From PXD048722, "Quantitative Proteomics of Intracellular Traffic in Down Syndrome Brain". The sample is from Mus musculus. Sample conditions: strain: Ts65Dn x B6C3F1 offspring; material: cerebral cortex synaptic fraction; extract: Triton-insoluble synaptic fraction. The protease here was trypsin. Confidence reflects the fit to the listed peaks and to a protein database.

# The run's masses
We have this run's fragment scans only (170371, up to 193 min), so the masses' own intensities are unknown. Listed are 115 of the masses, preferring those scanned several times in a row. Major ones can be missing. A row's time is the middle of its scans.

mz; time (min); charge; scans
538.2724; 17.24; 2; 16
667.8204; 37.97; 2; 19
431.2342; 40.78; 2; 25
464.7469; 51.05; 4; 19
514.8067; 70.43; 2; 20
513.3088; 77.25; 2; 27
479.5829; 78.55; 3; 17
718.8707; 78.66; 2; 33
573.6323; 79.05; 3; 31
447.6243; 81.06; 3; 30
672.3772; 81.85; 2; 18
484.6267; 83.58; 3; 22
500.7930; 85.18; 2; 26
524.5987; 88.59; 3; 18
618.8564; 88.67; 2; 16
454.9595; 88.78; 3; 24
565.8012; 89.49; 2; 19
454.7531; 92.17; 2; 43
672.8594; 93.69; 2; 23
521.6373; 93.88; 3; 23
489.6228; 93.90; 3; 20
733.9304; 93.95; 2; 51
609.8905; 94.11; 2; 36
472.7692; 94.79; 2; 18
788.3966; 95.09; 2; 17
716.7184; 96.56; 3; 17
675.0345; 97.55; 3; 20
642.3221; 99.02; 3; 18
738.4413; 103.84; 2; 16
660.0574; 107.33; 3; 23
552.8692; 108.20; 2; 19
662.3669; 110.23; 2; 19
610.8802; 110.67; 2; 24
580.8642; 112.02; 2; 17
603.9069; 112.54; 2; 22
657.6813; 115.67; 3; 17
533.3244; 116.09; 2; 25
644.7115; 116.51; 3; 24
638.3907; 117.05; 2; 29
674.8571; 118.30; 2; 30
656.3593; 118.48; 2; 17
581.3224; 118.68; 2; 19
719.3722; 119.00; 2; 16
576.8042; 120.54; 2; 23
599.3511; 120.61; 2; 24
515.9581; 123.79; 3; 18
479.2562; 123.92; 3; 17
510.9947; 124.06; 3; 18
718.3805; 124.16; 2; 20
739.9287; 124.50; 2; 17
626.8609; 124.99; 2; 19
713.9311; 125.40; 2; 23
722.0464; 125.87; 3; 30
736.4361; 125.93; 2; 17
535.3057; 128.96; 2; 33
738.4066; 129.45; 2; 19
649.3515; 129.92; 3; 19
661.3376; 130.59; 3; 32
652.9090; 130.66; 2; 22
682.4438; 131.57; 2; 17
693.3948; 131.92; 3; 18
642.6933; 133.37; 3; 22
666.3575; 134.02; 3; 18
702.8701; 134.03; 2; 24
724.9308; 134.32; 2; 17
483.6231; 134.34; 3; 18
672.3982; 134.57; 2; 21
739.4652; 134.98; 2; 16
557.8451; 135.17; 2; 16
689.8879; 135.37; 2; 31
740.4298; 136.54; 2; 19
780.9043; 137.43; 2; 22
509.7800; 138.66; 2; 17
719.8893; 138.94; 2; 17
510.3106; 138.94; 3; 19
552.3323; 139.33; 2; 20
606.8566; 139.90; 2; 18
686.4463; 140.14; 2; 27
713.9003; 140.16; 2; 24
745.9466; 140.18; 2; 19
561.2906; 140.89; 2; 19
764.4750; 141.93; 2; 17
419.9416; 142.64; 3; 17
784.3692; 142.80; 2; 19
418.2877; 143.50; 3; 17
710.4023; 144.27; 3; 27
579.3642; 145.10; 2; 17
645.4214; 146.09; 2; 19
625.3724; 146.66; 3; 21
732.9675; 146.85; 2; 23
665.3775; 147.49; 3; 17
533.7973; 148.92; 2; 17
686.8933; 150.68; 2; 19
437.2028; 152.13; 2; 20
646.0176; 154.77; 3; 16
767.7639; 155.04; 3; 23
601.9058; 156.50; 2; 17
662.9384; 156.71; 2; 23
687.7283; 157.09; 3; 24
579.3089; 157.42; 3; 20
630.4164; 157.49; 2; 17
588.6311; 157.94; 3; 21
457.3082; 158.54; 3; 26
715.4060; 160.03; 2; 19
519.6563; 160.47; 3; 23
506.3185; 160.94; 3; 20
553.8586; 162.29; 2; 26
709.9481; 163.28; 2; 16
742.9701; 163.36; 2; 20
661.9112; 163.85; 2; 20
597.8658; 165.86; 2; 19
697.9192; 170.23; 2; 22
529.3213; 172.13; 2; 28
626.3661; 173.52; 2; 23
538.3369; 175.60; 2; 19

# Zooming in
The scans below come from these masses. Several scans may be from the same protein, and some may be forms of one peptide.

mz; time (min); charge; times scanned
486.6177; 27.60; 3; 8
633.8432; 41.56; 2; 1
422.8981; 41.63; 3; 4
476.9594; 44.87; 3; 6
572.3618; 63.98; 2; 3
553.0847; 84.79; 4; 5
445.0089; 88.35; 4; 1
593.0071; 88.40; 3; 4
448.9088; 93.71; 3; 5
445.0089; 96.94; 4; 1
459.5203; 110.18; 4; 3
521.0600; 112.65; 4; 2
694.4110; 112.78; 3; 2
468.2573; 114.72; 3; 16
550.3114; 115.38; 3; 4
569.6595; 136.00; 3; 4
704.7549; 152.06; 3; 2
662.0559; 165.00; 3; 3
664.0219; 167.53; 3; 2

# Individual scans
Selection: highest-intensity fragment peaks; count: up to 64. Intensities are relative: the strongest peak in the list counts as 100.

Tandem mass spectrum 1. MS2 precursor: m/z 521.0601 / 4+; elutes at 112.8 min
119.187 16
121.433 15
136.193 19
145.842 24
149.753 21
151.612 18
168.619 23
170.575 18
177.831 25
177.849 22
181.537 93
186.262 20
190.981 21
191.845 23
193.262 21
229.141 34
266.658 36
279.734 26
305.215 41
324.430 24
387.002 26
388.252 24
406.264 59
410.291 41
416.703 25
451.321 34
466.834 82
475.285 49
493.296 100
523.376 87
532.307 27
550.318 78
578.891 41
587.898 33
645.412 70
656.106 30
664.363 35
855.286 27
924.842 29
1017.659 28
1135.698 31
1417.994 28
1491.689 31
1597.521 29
Peak assignments: {"493.30": "b2", "523.38": "y6²⁺", "466.83": "y5²⁺", "550.32": "b3", "645.41": "y8²⁺", "406.26": "b1", "475.29": "b2-H2O", "410.29": "y4²⁺", "305.22": "cleaved tag", "578.89": "y7-H2O²⁺", "664.36": "b4", "451.32": "y1", "587.90": "y7²⁺", "532.31": "b3-H2O"}
Top candidate: (tmtpro)-TSGNQDEILVIRK(tmtpro) (very strong, 99%)

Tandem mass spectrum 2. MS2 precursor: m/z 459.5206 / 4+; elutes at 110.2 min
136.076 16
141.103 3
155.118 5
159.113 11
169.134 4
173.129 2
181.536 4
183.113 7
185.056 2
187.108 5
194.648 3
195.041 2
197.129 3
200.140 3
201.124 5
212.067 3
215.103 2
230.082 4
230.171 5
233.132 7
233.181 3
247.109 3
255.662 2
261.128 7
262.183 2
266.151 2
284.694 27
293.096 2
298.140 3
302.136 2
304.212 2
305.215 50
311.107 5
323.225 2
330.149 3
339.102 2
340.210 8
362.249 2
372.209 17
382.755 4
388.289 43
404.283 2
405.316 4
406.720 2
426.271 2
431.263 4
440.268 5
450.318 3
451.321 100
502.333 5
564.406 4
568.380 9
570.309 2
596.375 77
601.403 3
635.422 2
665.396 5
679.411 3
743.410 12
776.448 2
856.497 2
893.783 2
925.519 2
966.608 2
Peak assignments: {"451.32": "y1", "596.38": "b2", "305.22": "cleaved tag", "372.21": "b3²⁺", "136.08": "Y immonium", "743.41": "b3", "159.11": "internal-SV-CO", "568.38": "a2", "261.13": "internal-M(ox)L", "233.13": "internal-M(ox)L-CO", "183.11": "internal-LS-H2O", "187.11": "internal-SV", "201.12": "internal-LS", "311.11": "internal-YM(ox)", "405.32": "a1", "564.41": "y2", "679.41": "b3-CH4SO", "302.14": "internal-SVD", "776.45": "y4-NH3", "570.31": "b7-H2O²⁺", "173.13": "internal-LS-CO", "925.52": "b5-H2O", "856.50": "b4", "215.10": "internal-VD"}
Top candidate: K(tmtpro)YM(ox)LSVDNLK(tmtpro) (weak, 55%)

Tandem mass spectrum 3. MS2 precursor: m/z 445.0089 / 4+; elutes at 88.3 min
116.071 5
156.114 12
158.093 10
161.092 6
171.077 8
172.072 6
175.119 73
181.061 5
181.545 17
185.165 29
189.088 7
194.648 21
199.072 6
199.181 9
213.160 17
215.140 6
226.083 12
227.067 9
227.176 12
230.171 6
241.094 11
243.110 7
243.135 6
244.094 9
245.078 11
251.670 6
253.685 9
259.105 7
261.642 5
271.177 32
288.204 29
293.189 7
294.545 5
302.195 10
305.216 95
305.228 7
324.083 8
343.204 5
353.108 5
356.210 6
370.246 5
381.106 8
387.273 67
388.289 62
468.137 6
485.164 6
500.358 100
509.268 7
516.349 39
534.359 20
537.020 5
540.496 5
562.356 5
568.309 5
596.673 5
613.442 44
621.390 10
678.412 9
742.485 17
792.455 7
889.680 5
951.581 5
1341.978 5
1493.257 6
Peak assignments: {"500.36": "y4", "305.22": "cleaved tag", "175.12": "y1", "387.27": "y3", "613.44": "y5", "516.35": "b2-H2O", "271.18": "y2-NH3", "185.17": "internal-LV-CO", "288.20": "y2", "534.36": "b2", "213.16": "internal-LV", "742.49": "y6", "227.18": "internal-IL", "245.08": "internal-DE", "241.09": "internal-SGN-H2O", "302.20": "b3-H2O²⁺", "158.09": "y1-NH3", "621.39": "b3", "227.07": "internal-DE-H2O", "244.09": "internal-QD", "678.41": "b4", "199.18": "internal-IL-CO", "171.08": "internal-TS-H2O", "259.11": "internal-SGN", "792.46": "b5", "189.09": "internal-TS", "243.11": "internal-NQ", "509.27": "b7-H2O²⁺", "243.14": "internal-EI", "161.09": "internal-TS-CO", "172.07": "internal-GN", "215.14": "internal-EI-CO", "370.25": "y3-NH3"}
Top candidate: K(tmtpro)TSGNQDEILVIR (moderate, 70%) or (tmtpro)-KTSGNQDEILVIR (very weak, 30%)

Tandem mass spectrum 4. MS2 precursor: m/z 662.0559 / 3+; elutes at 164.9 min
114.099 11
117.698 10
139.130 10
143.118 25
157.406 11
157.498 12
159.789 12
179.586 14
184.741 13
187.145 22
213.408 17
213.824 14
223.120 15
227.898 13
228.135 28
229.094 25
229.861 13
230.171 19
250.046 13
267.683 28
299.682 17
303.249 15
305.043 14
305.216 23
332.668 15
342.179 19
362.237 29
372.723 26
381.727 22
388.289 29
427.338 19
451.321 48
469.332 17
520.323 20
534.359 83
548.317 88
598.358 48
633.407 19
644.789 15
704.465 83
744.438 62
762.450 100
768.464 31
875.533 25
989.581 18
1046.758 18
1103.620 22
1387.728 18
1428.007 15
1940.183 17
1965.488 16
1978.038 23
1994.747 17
Peak assignments: {"762.45": "b4", "548.32": "b2", "704.47": "y4-CH4SO", "534.36": "y2-CH4SO", "744.44": "b4-H2O", "598.36": "y2", "451.32": "y1", "768.46": "y4", "362.24": "b1", "267.68": "y2-CH4SO²⁺", "875.53": "b5", "305.22": "cleaved tag", "1103.62": "b7", "520.32": "a2", "633.41": "a3", "342.18": "internal-INN", "989.58": "b6", "299.68": "y2²⁺"}
Top candidate: (tmtpro)-GWLTINNIGIM(ox)K(tmtpro) (very strong, 99%)

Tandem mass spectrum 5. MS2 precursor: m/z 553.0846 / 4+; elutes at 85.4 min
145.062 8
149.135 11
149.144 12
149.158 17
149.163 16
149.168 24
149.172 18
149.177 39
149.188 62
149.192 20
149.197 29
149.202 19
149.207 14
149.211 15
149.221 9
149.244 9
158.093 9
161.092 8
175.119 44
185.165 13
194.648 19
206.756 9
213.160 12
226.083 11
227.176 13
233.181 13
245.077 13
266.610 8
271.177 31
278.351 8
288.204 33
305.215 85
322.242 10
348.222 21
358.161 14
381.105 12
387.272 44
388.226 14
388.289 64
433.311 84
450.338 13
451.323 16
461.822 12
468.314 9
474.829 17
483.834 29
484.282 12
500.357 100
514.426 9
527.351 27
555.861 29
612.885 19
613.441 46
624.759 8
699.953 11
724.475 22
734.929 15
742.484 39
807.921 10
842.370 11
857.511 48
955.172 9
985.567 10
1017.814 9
Peak assignments: {"500.36": "y4", "305.22": "cleaved tag", "433.31": "b1", "857.51": "y7", "613.44": "y5", "175.12": "y1", "387.27": "y3", "742.48": "y6", "288.20": "y2", "271.18": "y2-NH3", "555.86": "b5²⁺", "483.83": "b3²⁺", "527.35": "b4²⁺", "724.48": "y6-H2O", "612.89": "b6²⁺", "474.83": "b3-H2O²⁺", "358.16": "internal-DEI", "227.18": "internal-IL", "185.17": "internal-LV-CO", "245.08": "internal-DE", "484.28": "y8-H2O²⁺", "213.16": "internal-LV", "985.57": "y8", "158.09": "y1-NH3", "145.06": "internal-SG"}
Top candidate: (tmtpro)-KK(tmtpro)TSGNQDEILVIR (strong, 95%) or K(tmtpro)K(tmtpro)TSGNQDEILVIR (very weak, 5%)

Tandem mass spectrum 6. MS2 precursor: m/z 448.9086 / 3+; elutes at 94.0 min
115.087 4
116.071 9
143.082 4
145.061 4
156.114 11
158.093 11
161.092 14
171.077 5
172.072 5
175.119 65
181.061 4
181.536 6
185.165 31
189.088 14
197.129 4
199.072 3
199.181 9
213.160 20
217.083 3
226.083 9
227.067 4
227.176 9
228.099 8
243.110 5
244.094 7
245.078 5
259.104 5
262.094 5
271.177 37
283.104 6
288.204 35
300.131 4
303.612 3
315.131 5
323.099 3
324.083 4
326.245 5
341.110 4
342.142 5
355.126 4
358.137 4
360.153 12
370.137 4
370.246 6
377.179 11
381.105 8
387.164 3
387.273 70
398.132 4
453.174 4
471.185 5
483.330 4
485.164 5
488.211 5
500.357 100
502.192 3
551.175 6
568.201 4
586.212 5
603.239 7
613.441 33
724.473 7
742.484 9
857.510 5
Against scan 5, the neutral mass is about 864.61 Da lighter. The peaks in common include that scan's y1, y2, y3, y4, y5, y6 and y7.
Peak assignments: {"500.36": "y4", "387.27": "y3", "175.12": "y1", "271.18": "y2-NH3", "288.20": "y2", "613.44": "y5", "185.17": "internal-LV-CO", "213.16": "internal-LV", "161.09": "a2", "189.09": "b2", "360.15": "b4", "158.09": "y1-NH3", "742.48": "y6", "227.18": "internal-IL", "199.18": "internal-IL-CO", "228.10": "b3-H2O", "724.47": "y6-H2O", "603.24": "b6", "244.09": "internal-QD", "370.25": "y3-NH3", "171.08": "b2-H2O", "259.10": "internal-SGN", "243.11": "internal-NQ", "172.07": "internal-GN", "471.19": "b5-NH3", "245.08": "internal-DE", "326.25": "internal-ILV", "488.21": "b5", "586.21": "b6-NH3", "342.14": "b4-H2O", "857.51": "y7", "227.07": "internal-DE-H2O", "358.14": "internal-NQD", "483.33": "y4-NH3", "300.13": "internal-GNQ", "145.06": "internal-SG", "217.08": "internal-DE-CO", "387.16": "internal-SGNQ"}
Top candidate: TSGNQDEILVIR (very strong, 99%)

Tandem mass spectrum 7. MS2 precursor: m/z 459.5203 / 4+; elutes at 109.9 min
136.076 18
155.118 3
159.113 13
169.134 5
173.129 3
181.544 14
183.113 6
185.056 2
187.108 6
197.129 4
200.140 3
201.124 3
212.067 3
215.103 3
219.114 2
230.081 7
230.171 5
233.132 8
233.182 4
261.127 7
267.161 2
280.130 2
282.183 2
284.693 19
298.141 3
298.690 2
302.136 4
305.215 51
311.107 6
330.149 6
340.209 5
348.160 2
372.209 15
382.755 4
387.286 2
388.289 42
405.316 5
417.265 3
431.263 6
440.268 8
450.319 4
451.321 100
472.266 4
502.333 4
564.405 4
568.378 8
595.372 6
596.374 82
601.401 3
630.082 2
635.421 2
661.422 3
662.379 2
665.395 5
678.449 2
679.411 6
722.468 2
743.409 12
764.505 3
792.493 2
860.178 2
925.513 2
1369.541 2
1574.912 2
Peak assignments: {"451.32": "y1", "596.37": "b2", "305.22": "cleaved tag", "136.08": "Y immonium", "372.21": "b3²⁺", "159.11": "internal-SV-CO", "743.41": "b3", "233.13": "internal-M(ox)L-CO", "568.38": "a2", "261.13": "internal-M(ox)L", "183.11": "internal-LS-H2O", "311.11": "internal-YM(ox)", "679.41": "b3-CH4SO", "187.11": "internal-SV", "330.15": "internal-M(ox)LS-H2O", "405.32": "a1", "302.14": "internal-SVD", "472.27": "b5²⁺", "564.41": "y2", "215.10": "internal-VD", "201.12": "internal-LS", "661.42": "y3-NH3", "173.13": "internal-LS-CO", "792.49": "b4-CH4SO", "298.69": "b2²⁺", "348.16": "internal-M(ox)LS", "925.51": "b5-H2O", "678.45": "y3"}
Top candidate: K(tmtpro)YM(ox)LSVDNLK(tmtpro) (moderate, 80%)

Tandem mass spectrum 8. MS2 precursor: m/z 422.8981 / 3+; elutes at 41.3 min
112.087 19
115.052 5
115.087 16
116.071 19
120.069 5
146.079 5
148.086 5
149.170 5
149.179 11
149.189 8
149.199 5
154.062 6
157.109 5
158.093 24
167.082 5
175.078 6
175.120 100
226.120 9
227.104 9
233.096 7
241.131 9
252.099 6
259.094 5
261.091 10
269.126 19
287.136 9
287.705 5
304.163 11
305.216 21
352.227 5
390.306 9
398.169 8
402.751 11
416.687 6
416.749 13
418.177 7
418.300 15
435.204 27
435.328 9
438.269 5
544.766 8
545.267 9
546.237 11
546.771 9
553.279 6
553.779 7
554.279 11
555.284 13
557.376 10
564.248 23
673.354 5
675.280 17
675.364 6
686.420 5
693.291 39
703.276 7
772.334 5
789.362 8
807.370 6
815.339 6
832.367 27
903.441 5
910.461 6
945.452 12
Peak assignments: {"175.12": "y1", "693.29": "y5", "435.20": "y3", "832.37": "y6-NH3", "158.09": "y1-NH3", "564.25": "y4", "305.22": "cleaved tag", "112.09": "R-NH3 immonium", "675.28": "y5-H2O", "418.30": "b1", "416.75": "b4²⁺", "546.24": "y4-H2O", "304.16": "y2", "557.38": "b2-NH3", "261.09": "internal-EM", "287.14": "y2-NH3", "390.31": "a1", "418.18": "y3-NH3", "233.10": "internal-EM-CO", "416.69": "y6-NH3²⁺", "259.09": "internal-EE", "352.23": "b3²⁺", "157.11": "y1-H2O", "287.71": "b2²⁺", "686.42": "b3-NH3"}
Top candidate: (tmtpro)-LREEMER (very strong, 99%)

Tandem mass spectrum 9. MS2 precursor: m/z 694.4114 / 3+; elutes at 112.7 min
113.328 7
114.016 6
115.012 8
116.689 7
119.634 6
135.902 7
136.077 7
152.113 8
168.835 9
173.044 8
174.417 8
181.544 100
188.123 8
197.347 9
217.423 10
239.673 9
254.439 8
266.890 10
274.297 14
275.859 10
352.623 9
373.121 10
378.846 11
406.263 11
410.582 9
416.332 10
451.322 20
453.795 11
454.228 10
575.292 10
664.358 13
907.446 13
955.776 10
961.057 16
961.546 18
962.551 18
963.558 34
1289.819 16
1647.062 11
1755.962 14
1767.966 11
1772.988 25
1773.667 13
The same neutral mass as scan 1, in a different charge state and at about the same time. The peaks in common include that scan's b1, b4 and y1.
Peak assignments: {"451.32": "y1", "1289.82": "y8", "664.36": "b4", "907.45": "b6", "406.26": "b1"}
Top candidate: (tmtpro)-TSGNQDEILVIRK(tmtpro) (strong, 90%)

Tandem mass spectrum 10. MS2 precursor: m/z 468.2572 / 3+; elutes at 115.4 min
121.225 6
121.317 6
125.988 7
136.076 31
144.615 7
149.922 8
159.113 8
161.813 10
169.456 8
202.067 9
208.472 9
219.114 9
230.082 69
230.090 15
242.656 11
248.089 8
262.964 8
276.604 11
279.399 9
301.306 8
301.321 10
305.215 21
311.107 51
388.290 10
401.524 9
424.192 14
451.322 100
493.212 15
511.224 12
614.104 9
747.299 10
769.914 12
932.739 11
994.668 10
Peak assignments: {"451.32": "y1", "311.11": "b2", "136.08": "Y immonium", "305.22": "cleaved tag", "493.21": "b4-H2O", "424.19": "b3", "511.22": "b4"}
Top candidate: YM(ox)LSVDNLK(tmtpro) (very strong, 99%)

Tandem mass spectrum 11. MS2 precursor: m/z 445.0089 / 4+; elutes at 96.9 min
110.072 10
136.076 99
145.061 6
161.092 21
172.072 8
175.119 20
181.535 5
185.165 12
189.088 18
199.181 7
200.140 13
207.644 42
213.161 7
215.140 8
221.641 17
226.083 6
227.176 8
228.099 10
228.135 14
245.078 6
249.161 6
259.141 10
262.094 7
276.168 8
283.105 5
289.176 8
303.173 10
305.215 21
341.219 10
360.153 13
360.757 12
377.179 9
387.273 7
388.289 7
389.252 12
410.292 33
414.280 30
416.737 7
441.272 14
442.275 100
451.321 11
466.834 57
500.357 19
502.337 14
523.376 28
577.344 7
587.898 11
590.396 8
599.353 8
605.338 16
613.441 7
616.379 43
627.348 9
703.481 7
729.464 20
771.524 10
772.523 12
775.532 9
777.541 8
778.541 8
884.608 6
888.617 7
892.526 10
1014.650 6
Against scan 1, this peptide measures about 304.20 Da lighter. The peaks in common include scan 1's y1, y4²⁺, y5²⁺, y6²⁺ and y7²⁺. Moved by the same mass: that scan's b2 to 189.09, b4 to 360.15.
Peak assignments: {"466.83": "y5²⁺", "410.29": "y4²⁺", "523.38": "y6²⁺", "305.22": "cleaved tag", "161.09": "a2", "189.09": "b2", "360.15": "b4", "360.76": "y3²⁺", "451.32": "y1", "587.90": "y7²⁺", "228.10": "b3-H2O", "590.40": "y2-NH3", "703.48": "y3-NH3"}
Top candidate: TSGNQDEILVIRK(tmtpro) (very strong, 99%)

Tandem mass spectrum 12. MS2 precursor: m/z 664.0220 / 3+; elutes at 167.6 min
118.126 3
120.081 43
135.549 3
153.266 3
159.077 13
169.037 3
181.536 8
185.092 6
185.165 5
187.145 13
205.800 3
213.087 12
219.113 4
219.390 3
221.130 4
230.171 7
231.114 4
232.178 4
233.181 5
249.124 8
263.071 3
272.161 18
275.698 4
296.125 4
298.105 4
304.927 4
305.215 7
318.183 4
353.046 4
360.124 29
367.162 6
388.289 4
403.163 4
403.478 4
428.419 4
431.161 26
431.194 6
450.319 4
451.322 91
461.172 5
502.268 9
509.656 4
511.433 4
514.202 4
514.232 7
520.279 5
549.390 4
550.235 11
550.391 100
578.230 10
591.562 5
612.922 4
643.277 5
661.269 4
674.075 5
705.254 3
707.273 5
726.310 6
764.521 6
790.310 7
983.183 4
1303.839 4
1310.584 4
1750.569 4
Peak assignments: {"550.39": "y2", "451.32": "y1", "120.08": "F immonium", "360.12": "internal-PDM(ox)", "431.16": "internal-PDM(ox)A", "272.16": "b3", "159.08": "b2", "213.09": "internal-PD", "578.23": "internal-PDM(ox)AF", "502.27": "b5-H2O", "249.12": "internal-FT", "305.22": "cleaved tag", "185.09": "internal-PD-CO", "764.52": "y4", "520.28": "b5", "461.17": "internal-TPDM(ox)", "707.27": "internal-PDM(ox)AFE", "318.18": "internal-GLF", "231.11": "internal-FT-H2O", "221.13": "internal-FT-CO", "219.11": "internal-AF", "275.70": "y2²⁺", "263.07": "internal-DM(ox)"}
Top candidate: TGLFTPDM(ox)AFETIVK(tmtpro) (moderate, 70%)

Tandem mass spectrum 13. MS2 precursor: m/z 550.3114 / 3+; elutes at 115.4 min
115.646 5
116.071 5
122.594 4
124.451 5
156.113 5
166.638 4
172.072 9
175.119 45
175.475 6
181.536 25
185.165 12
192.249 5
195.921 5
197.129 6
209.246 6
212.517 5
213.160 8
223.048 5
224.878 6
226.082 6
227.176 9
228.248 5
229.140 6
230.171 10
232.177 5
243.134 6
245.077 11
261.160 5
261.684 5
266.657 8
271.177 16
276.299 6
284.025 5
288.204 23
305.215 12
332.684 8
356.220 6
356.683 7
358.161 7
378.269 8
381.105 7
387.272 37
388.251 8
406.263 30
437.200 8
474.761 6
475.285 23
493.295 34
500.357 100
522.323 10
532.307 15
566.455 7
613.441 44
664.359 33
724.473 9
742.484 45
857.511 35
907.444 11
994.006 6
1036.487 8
Compared with scan 6, this peptide measures about 304.21 Da heavier. Recurring here: that scan's y1, y2, y3, y4, y5, y6 and y7. Moved by the same mass: scan 6's b2 to 493.30, b4 to 664.36, b6 to 907.44.
Peak assignments: {"500.36": "y4", "175.12": "y1", "742.48": "y6", "613.44": "y5", "387.27": "y3", "857.51": "y7", "493.30": "b2", "664.36": "b4", "406.26": "b1", "288.20": "y2", "475.29": "b2-H2O", "271.18": "y2-NH3", "532.31": "b3-H2O", "305.22": "cleaved tag", "185.17": "internal-LV-CO", "907.44": "b6", "245.08": "internal-DE", "522.32": "a3", "724.47": "y6-H2O", "227.18": "internal-IL", "172.07": "internal-GN", "213.16": "internal-LV", "378.27": "a1", "1036.49": "b7", "358.16": "internal-DEI", "243.13": "internal-EI", "356.22": "internal-EIL"}
Top candidate: (tmtpro)-TSGNQDEILVIR (very strong, 99%)

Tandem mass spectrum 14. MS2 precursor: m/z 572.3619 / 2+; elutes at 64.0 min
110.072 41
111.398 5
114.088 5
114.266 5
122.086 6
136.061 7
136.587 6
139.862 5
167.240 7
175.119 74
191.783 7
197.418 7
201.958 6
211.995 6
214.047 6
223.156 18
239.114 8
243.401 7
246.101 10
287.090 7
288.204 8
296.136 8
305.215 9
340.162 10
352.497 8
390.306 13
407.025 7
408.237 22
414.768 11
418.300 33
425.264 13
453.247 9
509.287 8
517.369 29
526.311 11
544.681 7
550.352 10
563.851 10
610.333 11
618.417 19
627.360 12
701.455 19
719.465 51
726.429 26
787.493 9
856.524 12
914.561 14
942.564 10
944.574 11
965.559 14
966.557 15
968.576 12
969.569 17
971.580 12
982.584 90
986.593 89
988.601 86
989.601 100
Peak assignments: {"175.12": "y1", "719.47": "b4", "110.07": "H immonium", "418.30": "b1", "517.37": "b2", "726.43": "y6", "408.24": "y3-NH3", "618.42": "b3", "701.46": "b4-H2O", "425.26": "y3", "390.31": "a1", "627.36": "y5", "856.52": "b5", "610.33": "y5-NH3", "526.31": "y4", "340.16": "internal-TTH", "563.85": "prec-NH3²⁺", "453.25": "internal-TTHI", "305.22": "cleaved tag", "509.29": "y4-NH3", "288.20": "y2"}
Top candidate: (tmtpro)-IVTTHIR (very strong, 99%)

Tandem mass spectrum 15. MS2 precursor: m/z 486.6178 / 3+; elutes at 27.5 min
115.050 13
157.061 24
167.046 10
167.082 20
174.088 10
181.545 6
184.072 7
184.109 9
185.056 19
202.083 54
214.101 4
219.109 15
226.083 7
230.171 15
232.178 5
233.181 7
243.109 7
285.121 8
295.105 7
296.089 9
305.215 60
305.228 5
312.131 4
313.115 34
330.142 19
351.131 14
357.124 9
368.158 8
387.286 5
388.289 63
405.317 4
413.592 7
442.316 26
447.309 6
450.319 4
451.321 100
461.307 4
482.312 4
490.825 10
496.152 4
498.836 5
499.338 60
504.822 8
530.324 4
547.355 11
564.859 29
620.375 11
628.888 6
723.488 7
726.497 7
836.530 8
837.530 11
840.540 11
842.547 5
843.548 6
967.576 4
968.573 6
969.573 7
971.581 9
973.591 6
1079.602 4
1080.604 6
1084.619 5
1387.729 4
Peak assignments: {"451.32": "y1", "499.34": "y3²⁺", "305.22": "cleaved tag", "202.08": "b2", "313.12": "b3-NH3", "564.86": "y4²⁺", "442.32": "y2²⁺", "330.14": "b3", "185.06": "b2-NH3", "547.36": "internal-NK(tmtpro)", "620.38": "y5-NH3²⁺", "174.09": "a2", "490.83": "y3-NH3²⁺", "184.07": "b2-H2O", "243.11": "internal-NQ", "628.89": "y5²⁺", "312.13": "b3-H2O"}
Top candidate: SNQMNK(tmtpro)K(tmtpro) (very strong, 99%)

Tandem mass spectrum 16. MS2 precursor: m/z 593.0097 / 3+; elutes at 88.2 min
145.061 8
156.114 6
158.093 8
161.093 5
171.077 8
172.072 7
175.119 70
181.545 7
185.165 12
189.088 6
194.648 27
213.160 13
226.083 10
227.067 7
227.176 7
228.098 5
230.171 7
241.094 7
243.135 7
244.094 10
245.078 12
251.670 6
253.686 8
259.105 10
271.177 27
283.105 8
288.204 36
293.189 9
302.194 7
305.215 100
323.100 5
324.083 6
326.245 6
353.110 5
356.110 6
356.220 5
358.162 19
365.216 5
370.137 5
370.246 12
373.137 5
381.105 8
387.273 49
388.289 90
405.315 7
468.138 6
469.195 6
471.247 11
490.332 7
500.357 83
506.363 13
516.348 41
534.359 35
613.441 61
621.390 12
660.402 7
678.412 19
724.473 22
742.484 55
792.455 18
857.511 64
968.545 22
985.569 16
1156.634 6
Compared with scan 13, the neutral mass is about 128.09 Da heavier. Shared peaks include that scan's y1, y2, y3, y4, y5, y6 and y7. Moved by the same mass: scan 13's b1 to 534.36 (b2 here), b2 to 621.39 (b3 here), b4 to 792.46 (b5 here).
Peak assignments: {"305.22": "cleaved tag", "500.36": "y4", "175.12": "y1", "857.51": "y7", "613.44": "y5", "742.48": "y6", "387.27": "y3", "516.35": "b2-H2O", "288.20": "y2", "534.36": "b2", "271.18": "y2-NH3", "968.55": "y8-NH3", "724.47": "y6-H2O", "358.16": "internal-DEI", "678.41": "b4", "792.46": "b5", "985.57": "y8", "213.16": "internal-LV", "506.36": "a2", "185.17": "internal-LV-CO", "621.39": "b3", "370.25": "y3-NH3", "245.08": "internal-DE", "471.25": "internal-DEIL", "259.11": "internal-SGN", "244.09": "internal-QD", "171.08": "internal-TS-H2O", "145.06": "internal-SG", "158.09": "y1-NH3", "172.07": "internal-GN", "660.40": "b4-H2O", "302.19": "b3-H2O²⁺", "405.32": "a1", "227.18": "internal-IL", "227.07": "internal-DE-H2O", "243.14": "internal-EI", "241.09": "internal-SGN-H2O", "189.09": "internal-TS", "1156.63": "y10", "326.25": "internal-ILV", "373.14": "internal-QDE", "161.09": "internal-TS-CO", "356.22": "internal-EIL"}
Top candidate: K(tmtpro)TSGNQDEILVIR (moderate, 75%) or (tmtpro)-KTSGNQDEILVIR (very weak, 20%)

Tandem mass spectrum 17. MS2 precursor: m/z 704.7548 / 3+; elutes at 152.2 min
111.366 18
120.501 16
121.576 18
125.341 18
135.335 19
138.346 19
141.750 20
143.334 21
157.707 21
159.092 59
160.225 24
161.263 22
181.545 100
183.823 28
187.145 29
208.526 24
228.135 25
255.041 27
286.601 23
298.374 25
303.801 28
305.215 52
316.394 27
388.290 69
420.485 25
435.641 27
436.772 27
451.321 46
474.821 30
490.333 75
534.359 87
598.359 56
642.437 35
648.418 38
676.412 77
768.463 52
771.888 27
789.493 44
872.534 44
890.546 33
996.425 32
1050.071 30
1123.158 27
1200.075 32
Against scan 4, the neutral mass is about 128.10 Da heavier. Recurring here: scan 4's y1, y2 and y4. Moved by the same mass: that scan's b1 to 490.33 (b2 here), b2 to 676.41 (b3 here), b4 to 890.55 (b5 here).
Peak assignments: {"534.36": "y2-CH4SO", "676.41": "b3", "490.33": "b2", "159.09": "W immonium", "598.36": "y2", "305.22": "cleaved tag", "768.46": "y4", "451.32": "y1", "789.49": "b4", "872.53": "b5-H2O", "648.42": "a3", "890.55": "b5", "436.77": "b5-H2O²⁺"}
Top candidate: K(tmtpro)GWLTINNIGIM(ox)K(tmtpro) (strong, 95%)

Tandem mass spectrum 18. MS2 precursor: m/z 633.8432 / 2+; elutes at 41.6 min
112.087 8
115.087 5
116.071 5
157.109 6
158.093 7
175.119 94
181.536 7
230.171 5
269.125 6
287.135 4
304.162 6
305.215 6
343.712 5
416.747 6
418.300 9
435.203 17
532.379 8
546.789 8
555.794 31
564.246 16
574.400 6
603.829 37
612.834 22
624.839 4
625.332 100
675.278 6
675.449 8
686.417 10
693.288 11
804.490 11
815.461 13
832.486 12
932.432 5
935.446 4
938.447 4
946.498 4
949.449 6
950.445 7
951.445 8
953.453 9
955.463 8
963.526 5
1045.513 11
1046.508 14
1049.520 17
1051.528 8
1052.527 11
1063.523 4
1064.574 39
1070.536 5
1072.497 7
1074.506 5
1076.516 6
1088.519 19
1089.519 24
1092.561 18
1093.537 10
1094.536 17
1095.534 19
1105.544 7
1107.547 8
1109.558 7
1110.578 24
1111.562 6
The same neutral mass as scan 8, at another charge and at about the same time. The peaks in common include that scan's b1, b4²⁺, y1, y2, y3, y4 and y5.
Peak assignments: {"625.33": "prec-NH3²⁺", "175.12": "y1", "1064.57": "a6", "1092.56": "b6", "435.20": "y3", "564.25": "y4", "815.46": "b4-NH3", "832.49": "b4", "804.49": "a4", "693.29": "y5", "686.42": "b3-NH3", "418.30": "b1", "546.79": "b6²⁺", "675.45": "a3", "112.09": "R-NH3 immonium", "158.09": "y1-NH3", "304.16": "y2", "675.28": "y5-H2O", "157.11": "y1-H2O", "416.75": "b4²⁺", "305.22": "cleaved tag", "574.40": "b2", "963.53": "b5", "287.14": "y2-NH3", "624.84": "prec-H2O²⁺", "946.50": "b5-NH3"}
Top candidate: (tmtpro)-LREEMER (very strong, 99%)

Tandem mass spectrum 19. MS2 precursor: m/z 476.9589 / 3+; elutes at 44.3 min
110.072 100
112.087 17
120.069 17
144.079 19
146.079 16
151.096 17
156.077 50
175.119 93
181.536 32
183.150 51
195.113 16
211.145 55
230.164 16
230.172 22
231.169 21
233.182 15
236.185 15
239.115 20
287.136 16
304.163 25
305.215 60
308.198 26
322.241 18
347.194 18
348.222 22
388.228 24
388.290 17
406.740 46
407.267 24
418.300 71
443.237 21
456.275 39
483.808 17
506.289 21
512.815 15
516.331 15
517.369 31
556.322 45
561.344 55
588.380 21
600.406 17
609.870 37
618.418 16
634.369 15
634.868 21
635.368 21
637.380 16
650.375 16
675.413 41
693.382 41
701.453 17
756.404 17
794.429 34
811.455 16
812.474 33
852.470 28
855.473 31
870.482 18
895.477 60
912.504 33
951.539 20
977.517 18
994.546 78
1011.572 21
Compared with scan 14, this peptide measures about 285.15 Da heavier. Recurring here: that scan's b1, b2, b3 and y1. Shifted by that mass: that scan's y4 to 811.46 (y6 here), y5 to 912.50 (y7 here), y6 to 1011.57 (y8 here).
Peak assignments: {"110.07": "H immonium", "175.12": "y1", "994.55": "y8-NH3", "418.30": "b1", "895.48": "y7-NH3", "305.22": "cleaved tag", "556.32": "y4-NH3", "693.38": "y5-NH3", "794.43": "y6-NH3", "912.50": "y7", "517.37": "b2", "304.16": "y2", "506.29": "y8²⁺", "1011.57": "y8", "443.24": "y3-NH3", "239.12": "internal-TH", "347.19": "y5-NH3²⁺", "600.41": "b3-H2O", "701.45": "b4-H2O", "112.09": "R-NH3 immonium", "811.46": "y6", "618.42": "b3", "287.14": "y2-NH3"}
Top candidate: (tmtpro)-IVTTHIRER (very strong, 99%)

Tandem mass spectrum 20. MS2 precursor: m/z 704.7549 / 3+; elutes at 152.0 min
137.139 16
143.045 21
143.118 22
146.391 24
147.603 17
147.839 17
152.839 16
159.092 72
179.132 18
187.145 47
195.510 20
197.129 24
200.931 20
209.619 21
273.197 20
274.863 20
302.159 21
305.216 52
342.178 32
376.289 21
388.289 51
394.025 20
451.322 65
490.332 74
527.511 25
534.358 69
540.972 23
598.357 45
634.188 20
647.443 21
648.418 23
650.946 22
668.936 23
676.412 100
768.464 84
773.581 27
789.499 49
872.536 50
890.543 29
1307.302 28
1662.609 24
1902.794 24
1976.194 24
Same precursor as scan 17 and at about the same time. Shared peaks include that scan's b2, b3, b4, b5, y1, y2 and y4.
Peak assignments: {"676.41": "b3", "768.46": "y4", "490.33": "b2", "159.09": "W immonium", "534.36": "y2-CH4SO", "451.32": "y1", "305.22": "cleaved tag", "872.54": "b5-H2O", "789.50": "b4", "598.36": "y2", "342.18": "internal-INN", "890.54": "b5", "648.42": "a3", "647.44": "y3-CH4SO"}
Top candidate: K(tmtpro)GWLTINNIGIM(ox)K(tmtpro) (strong, 95%)

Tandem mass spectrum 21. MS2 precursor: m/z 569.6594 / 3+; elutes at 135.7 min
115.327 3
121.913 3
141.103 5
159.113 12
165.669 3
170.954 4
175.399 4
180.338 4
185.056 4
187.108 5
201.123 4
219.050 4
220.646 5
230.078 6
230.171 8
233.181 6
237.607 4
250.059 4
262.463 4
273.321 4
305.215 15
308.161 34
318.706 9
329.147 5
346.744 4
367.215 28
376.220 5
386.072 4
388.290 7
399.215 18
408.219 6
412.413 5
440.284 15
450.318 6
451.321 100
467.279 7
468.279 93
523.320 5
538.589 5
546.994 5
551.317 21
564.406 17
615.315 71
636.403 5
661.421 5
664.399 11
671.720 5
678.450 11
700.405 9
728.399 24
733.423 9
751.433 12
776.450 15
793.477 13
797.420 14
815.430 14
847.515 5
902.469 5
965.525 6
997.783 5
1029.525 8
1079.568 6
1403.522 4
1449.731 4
Against scan 10, the neutral mass is about 304.21 Da heavier. Recurring here: scan 10's y1. Shifted by that mass: scan 10's b2 to 615.32, b3 to 728.40, b4 to 815.43.
Peak assignments: {"451.32": "y1", "468.28": "b1", "615.32": "b2", "728.40": "b3", "551.32": "b2-CH4SO", "564.41": "y2", "440.28": "a1", "305.22": "cleaved tag", "776.45": "y4-NH3", "797.42": "b4-H2O", "815.43": "b4", "793.48": "y4", "751.43": "b4-CH4SO", "159.11": "internal-SV-CO", "678.45": "y3", "664.40": "b3-CH4SO", "700.41": "a3", "1029.53": "b6", "965.53": "b6-CH4SO", "230.08": "internal-DN", "1079.57": "b7-CH4SO", "187.11": "internal-SV", "661.42": "y3-NH3", "329.15": "internal-VDN", "201.12": "internal-LS"}
Top candidate: (tmtpro)-YM(ox)LSVDNLK(tmtpro) (very strong, 99%)

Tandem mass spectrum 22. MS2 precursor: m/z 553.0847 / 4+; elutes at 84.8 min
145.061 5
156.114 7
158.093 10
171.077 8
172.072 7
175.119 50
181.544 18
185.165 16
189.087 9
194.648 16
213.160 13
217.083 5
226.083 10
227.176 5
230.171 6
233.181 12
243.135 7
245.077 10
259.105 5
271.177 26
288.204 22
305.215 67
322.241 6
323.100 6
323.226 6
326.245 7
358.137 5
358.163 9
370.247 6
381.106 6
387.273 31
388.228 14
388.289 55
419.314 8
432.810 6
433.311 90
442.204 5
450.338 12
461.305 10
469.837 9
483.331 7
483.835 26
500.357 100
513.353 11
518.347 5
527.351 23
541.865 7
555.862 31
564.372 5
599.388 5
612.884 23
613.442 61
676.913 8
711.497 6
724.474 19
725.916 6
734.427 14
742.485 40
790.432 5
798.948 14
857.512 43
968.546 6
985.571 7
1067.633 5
Same precursor as scan 5. The peaks in common include that scan's y1, y2, y3, y4, y5, y6, y7 and y8.
Peak assignments: {"500.36": "y4", "433.31": "b1", "305.22": "cleaved tag", "613.44": "y5", "175.12": "y1", "857.51": "y7", "742.49": "y6", "555.86": "b5²⁺", "387.27": "y3", "271.18": "y2-NH3", "483.84": "b3²⁺", "612.88": "b6²⁺", "527.35": "b4²⁺", "288.20": "y2", "724.47": "y6-H2O", "185.17": "internal-LV-CO", "798.95": "b9²⁺", "734.43": "b8²⁺", "213.16": "internal-LV", "245.08": "internal-DE", "158.09": "y1-NH3", "358.16": "internal-DEI", "189.09": "internal-TS", "676.91": "b7²⁺", "171.08": "internal-TS-H2O", "243.14": "internal-EI", "172.07": "internal-GN", "985.57": "y8", "326.25": "internal-ILV", "483.33": "y4-NH3", "725.92": "b8-NH3²⁺", "370.25": "y3-NH3", "968.55": "y8-NH3", "518.35": "b4-H2O²⁺", "790.43": "b9-NH3²⁺", "358.14": "internal-NQD", "217.08": "internal-DE-CO", "145.06": "internal-SG", "227.18": "internal-IL", "259.11": "internal-SGN"}
Top candidate: (tmtpro)-KK(tmtpro)TSGNQDEILVIR (very strong, 98%)

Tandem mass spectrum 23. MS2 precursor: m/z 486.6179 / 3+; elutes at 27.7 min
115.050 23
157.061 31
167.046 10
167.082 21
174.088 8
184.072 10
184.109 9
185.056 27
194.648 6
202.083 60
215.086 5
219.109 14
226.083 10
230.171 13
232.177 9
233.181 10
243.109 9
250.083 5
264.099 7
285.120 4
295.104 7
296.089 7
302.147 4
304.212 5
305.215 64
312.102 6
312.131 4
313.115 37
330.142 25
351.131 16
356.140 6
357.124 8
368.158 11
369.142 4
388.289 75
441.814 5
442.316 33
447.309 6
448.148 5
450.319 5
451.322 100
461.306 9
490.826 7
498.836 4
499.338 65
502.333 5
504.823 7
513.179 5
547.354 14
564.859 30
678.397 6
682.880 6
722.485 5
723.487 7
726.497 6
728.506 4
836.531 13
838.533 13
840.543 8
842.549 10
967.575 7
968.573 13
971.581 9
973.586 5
The same precursor as scan 15 and at about the same time. Recurring here: that scan's b2, b3, y1, y2²⁺, y3²⁺ and y4²⁺.
Peak assignments: {"451.32": "y1", "499.34": "y3²⁺", "305.22": "cleaved tag", "202.08": "b2", "313.12": "b3-NH3", "442.32": "y2²⁺", "564.86": "y4²⁺", "185.06": "b2-NH3", "330.14": "b3", "547.35": "internal-NK(tmtpro)", "184.07": "b2-H2O", "243.11": "internal-NQ", "174.09": "a2", "490.83": "y3-NH3²⁺", "678.40": "internal-MNK(tmtpro)", "302.15": "a3", "312.13": "b3-H2O"}
Top candidate: SNQMNK(tmtpro)K(tmtpro) (very strong, 98%)

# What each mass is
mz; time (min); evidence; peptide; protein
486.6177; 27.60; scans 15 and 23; SNQMNK(tmtpro)K(tmtpro); Dnm1
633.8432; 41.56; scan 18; (tmtpro)-LREEMER; Dnm1 (or a close relative)
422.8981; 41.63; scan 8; (tmtpro)-LREEMER; Dnm1 (or a close relative)
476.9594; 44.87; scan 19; (tmtpro)-IVTTHIRER; Dnm1
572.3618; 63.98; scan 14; (tmtpro)-IVTTHIR; Dnm1
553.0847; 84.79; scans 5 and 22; (tmtpro)-KK(tmtpro)TSGNQDEILVIR; Dnm1
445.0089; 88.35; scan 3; K(tmtpro)TSGNQDEILVIR (site uncertain); Dnm1
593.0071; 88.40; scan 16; K(tmtpro)TSGNQDEILVIR (site uncertain); Dnm1
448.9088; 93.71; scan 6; TSGNQDEILVIR; Dnm1
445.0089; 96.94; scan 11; TSGNQDEILVIRK(tmtpro); Dnm1
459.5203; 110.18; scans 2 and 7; K(tmtpro)YM(ox)LSVDNLK(tmtpro) (uncertain); Dnm1, if the peptide is right
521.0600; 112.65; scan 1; (tmtpro)-TSGNQDEILVIRK(tmtpro); Dnm1
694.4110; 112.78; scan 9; (tmtpro)-TSGNQDEILVIRK(tmtpro); Dnm1
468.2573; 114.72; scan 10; YM(ox)LSVDNLK(tmtpro); Dnm1
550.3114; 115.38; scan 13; (tmtpro)-TSGNQDEILVIR; Dnm1
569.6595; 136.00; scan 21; (tmtpro)-YM(ox)LSVDNLK(tmtpro); Dnm1
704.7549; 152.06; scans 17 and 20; K(tmtpro)GWLTINNIGIM(ox)K(tmtpro); Dnm1
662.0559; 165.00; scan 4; (tmtpro)-GWLTINNIGIM(ox)K(tmtpro); Dnm1
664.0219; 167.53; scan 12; TGLFTPDM(ox)AFETIVK(tmtpro) (uncertain); Dnm1, if the peptide is right

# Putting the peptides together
- Scans 1, 3, 4, 5, 6, 8, 9, 10, 11, 13, 14, 15, 16, 17, 18, 19, 20, 21, 22 and 23: 11 peptides of Dynamin-1 (Dnm1, P39053). These scans cover residues 452-467, 503-535 and 563-571 of its 867 residues. 1 of the peptides could also come from a close relative. Scans 2, 7 and 12 may belong here too.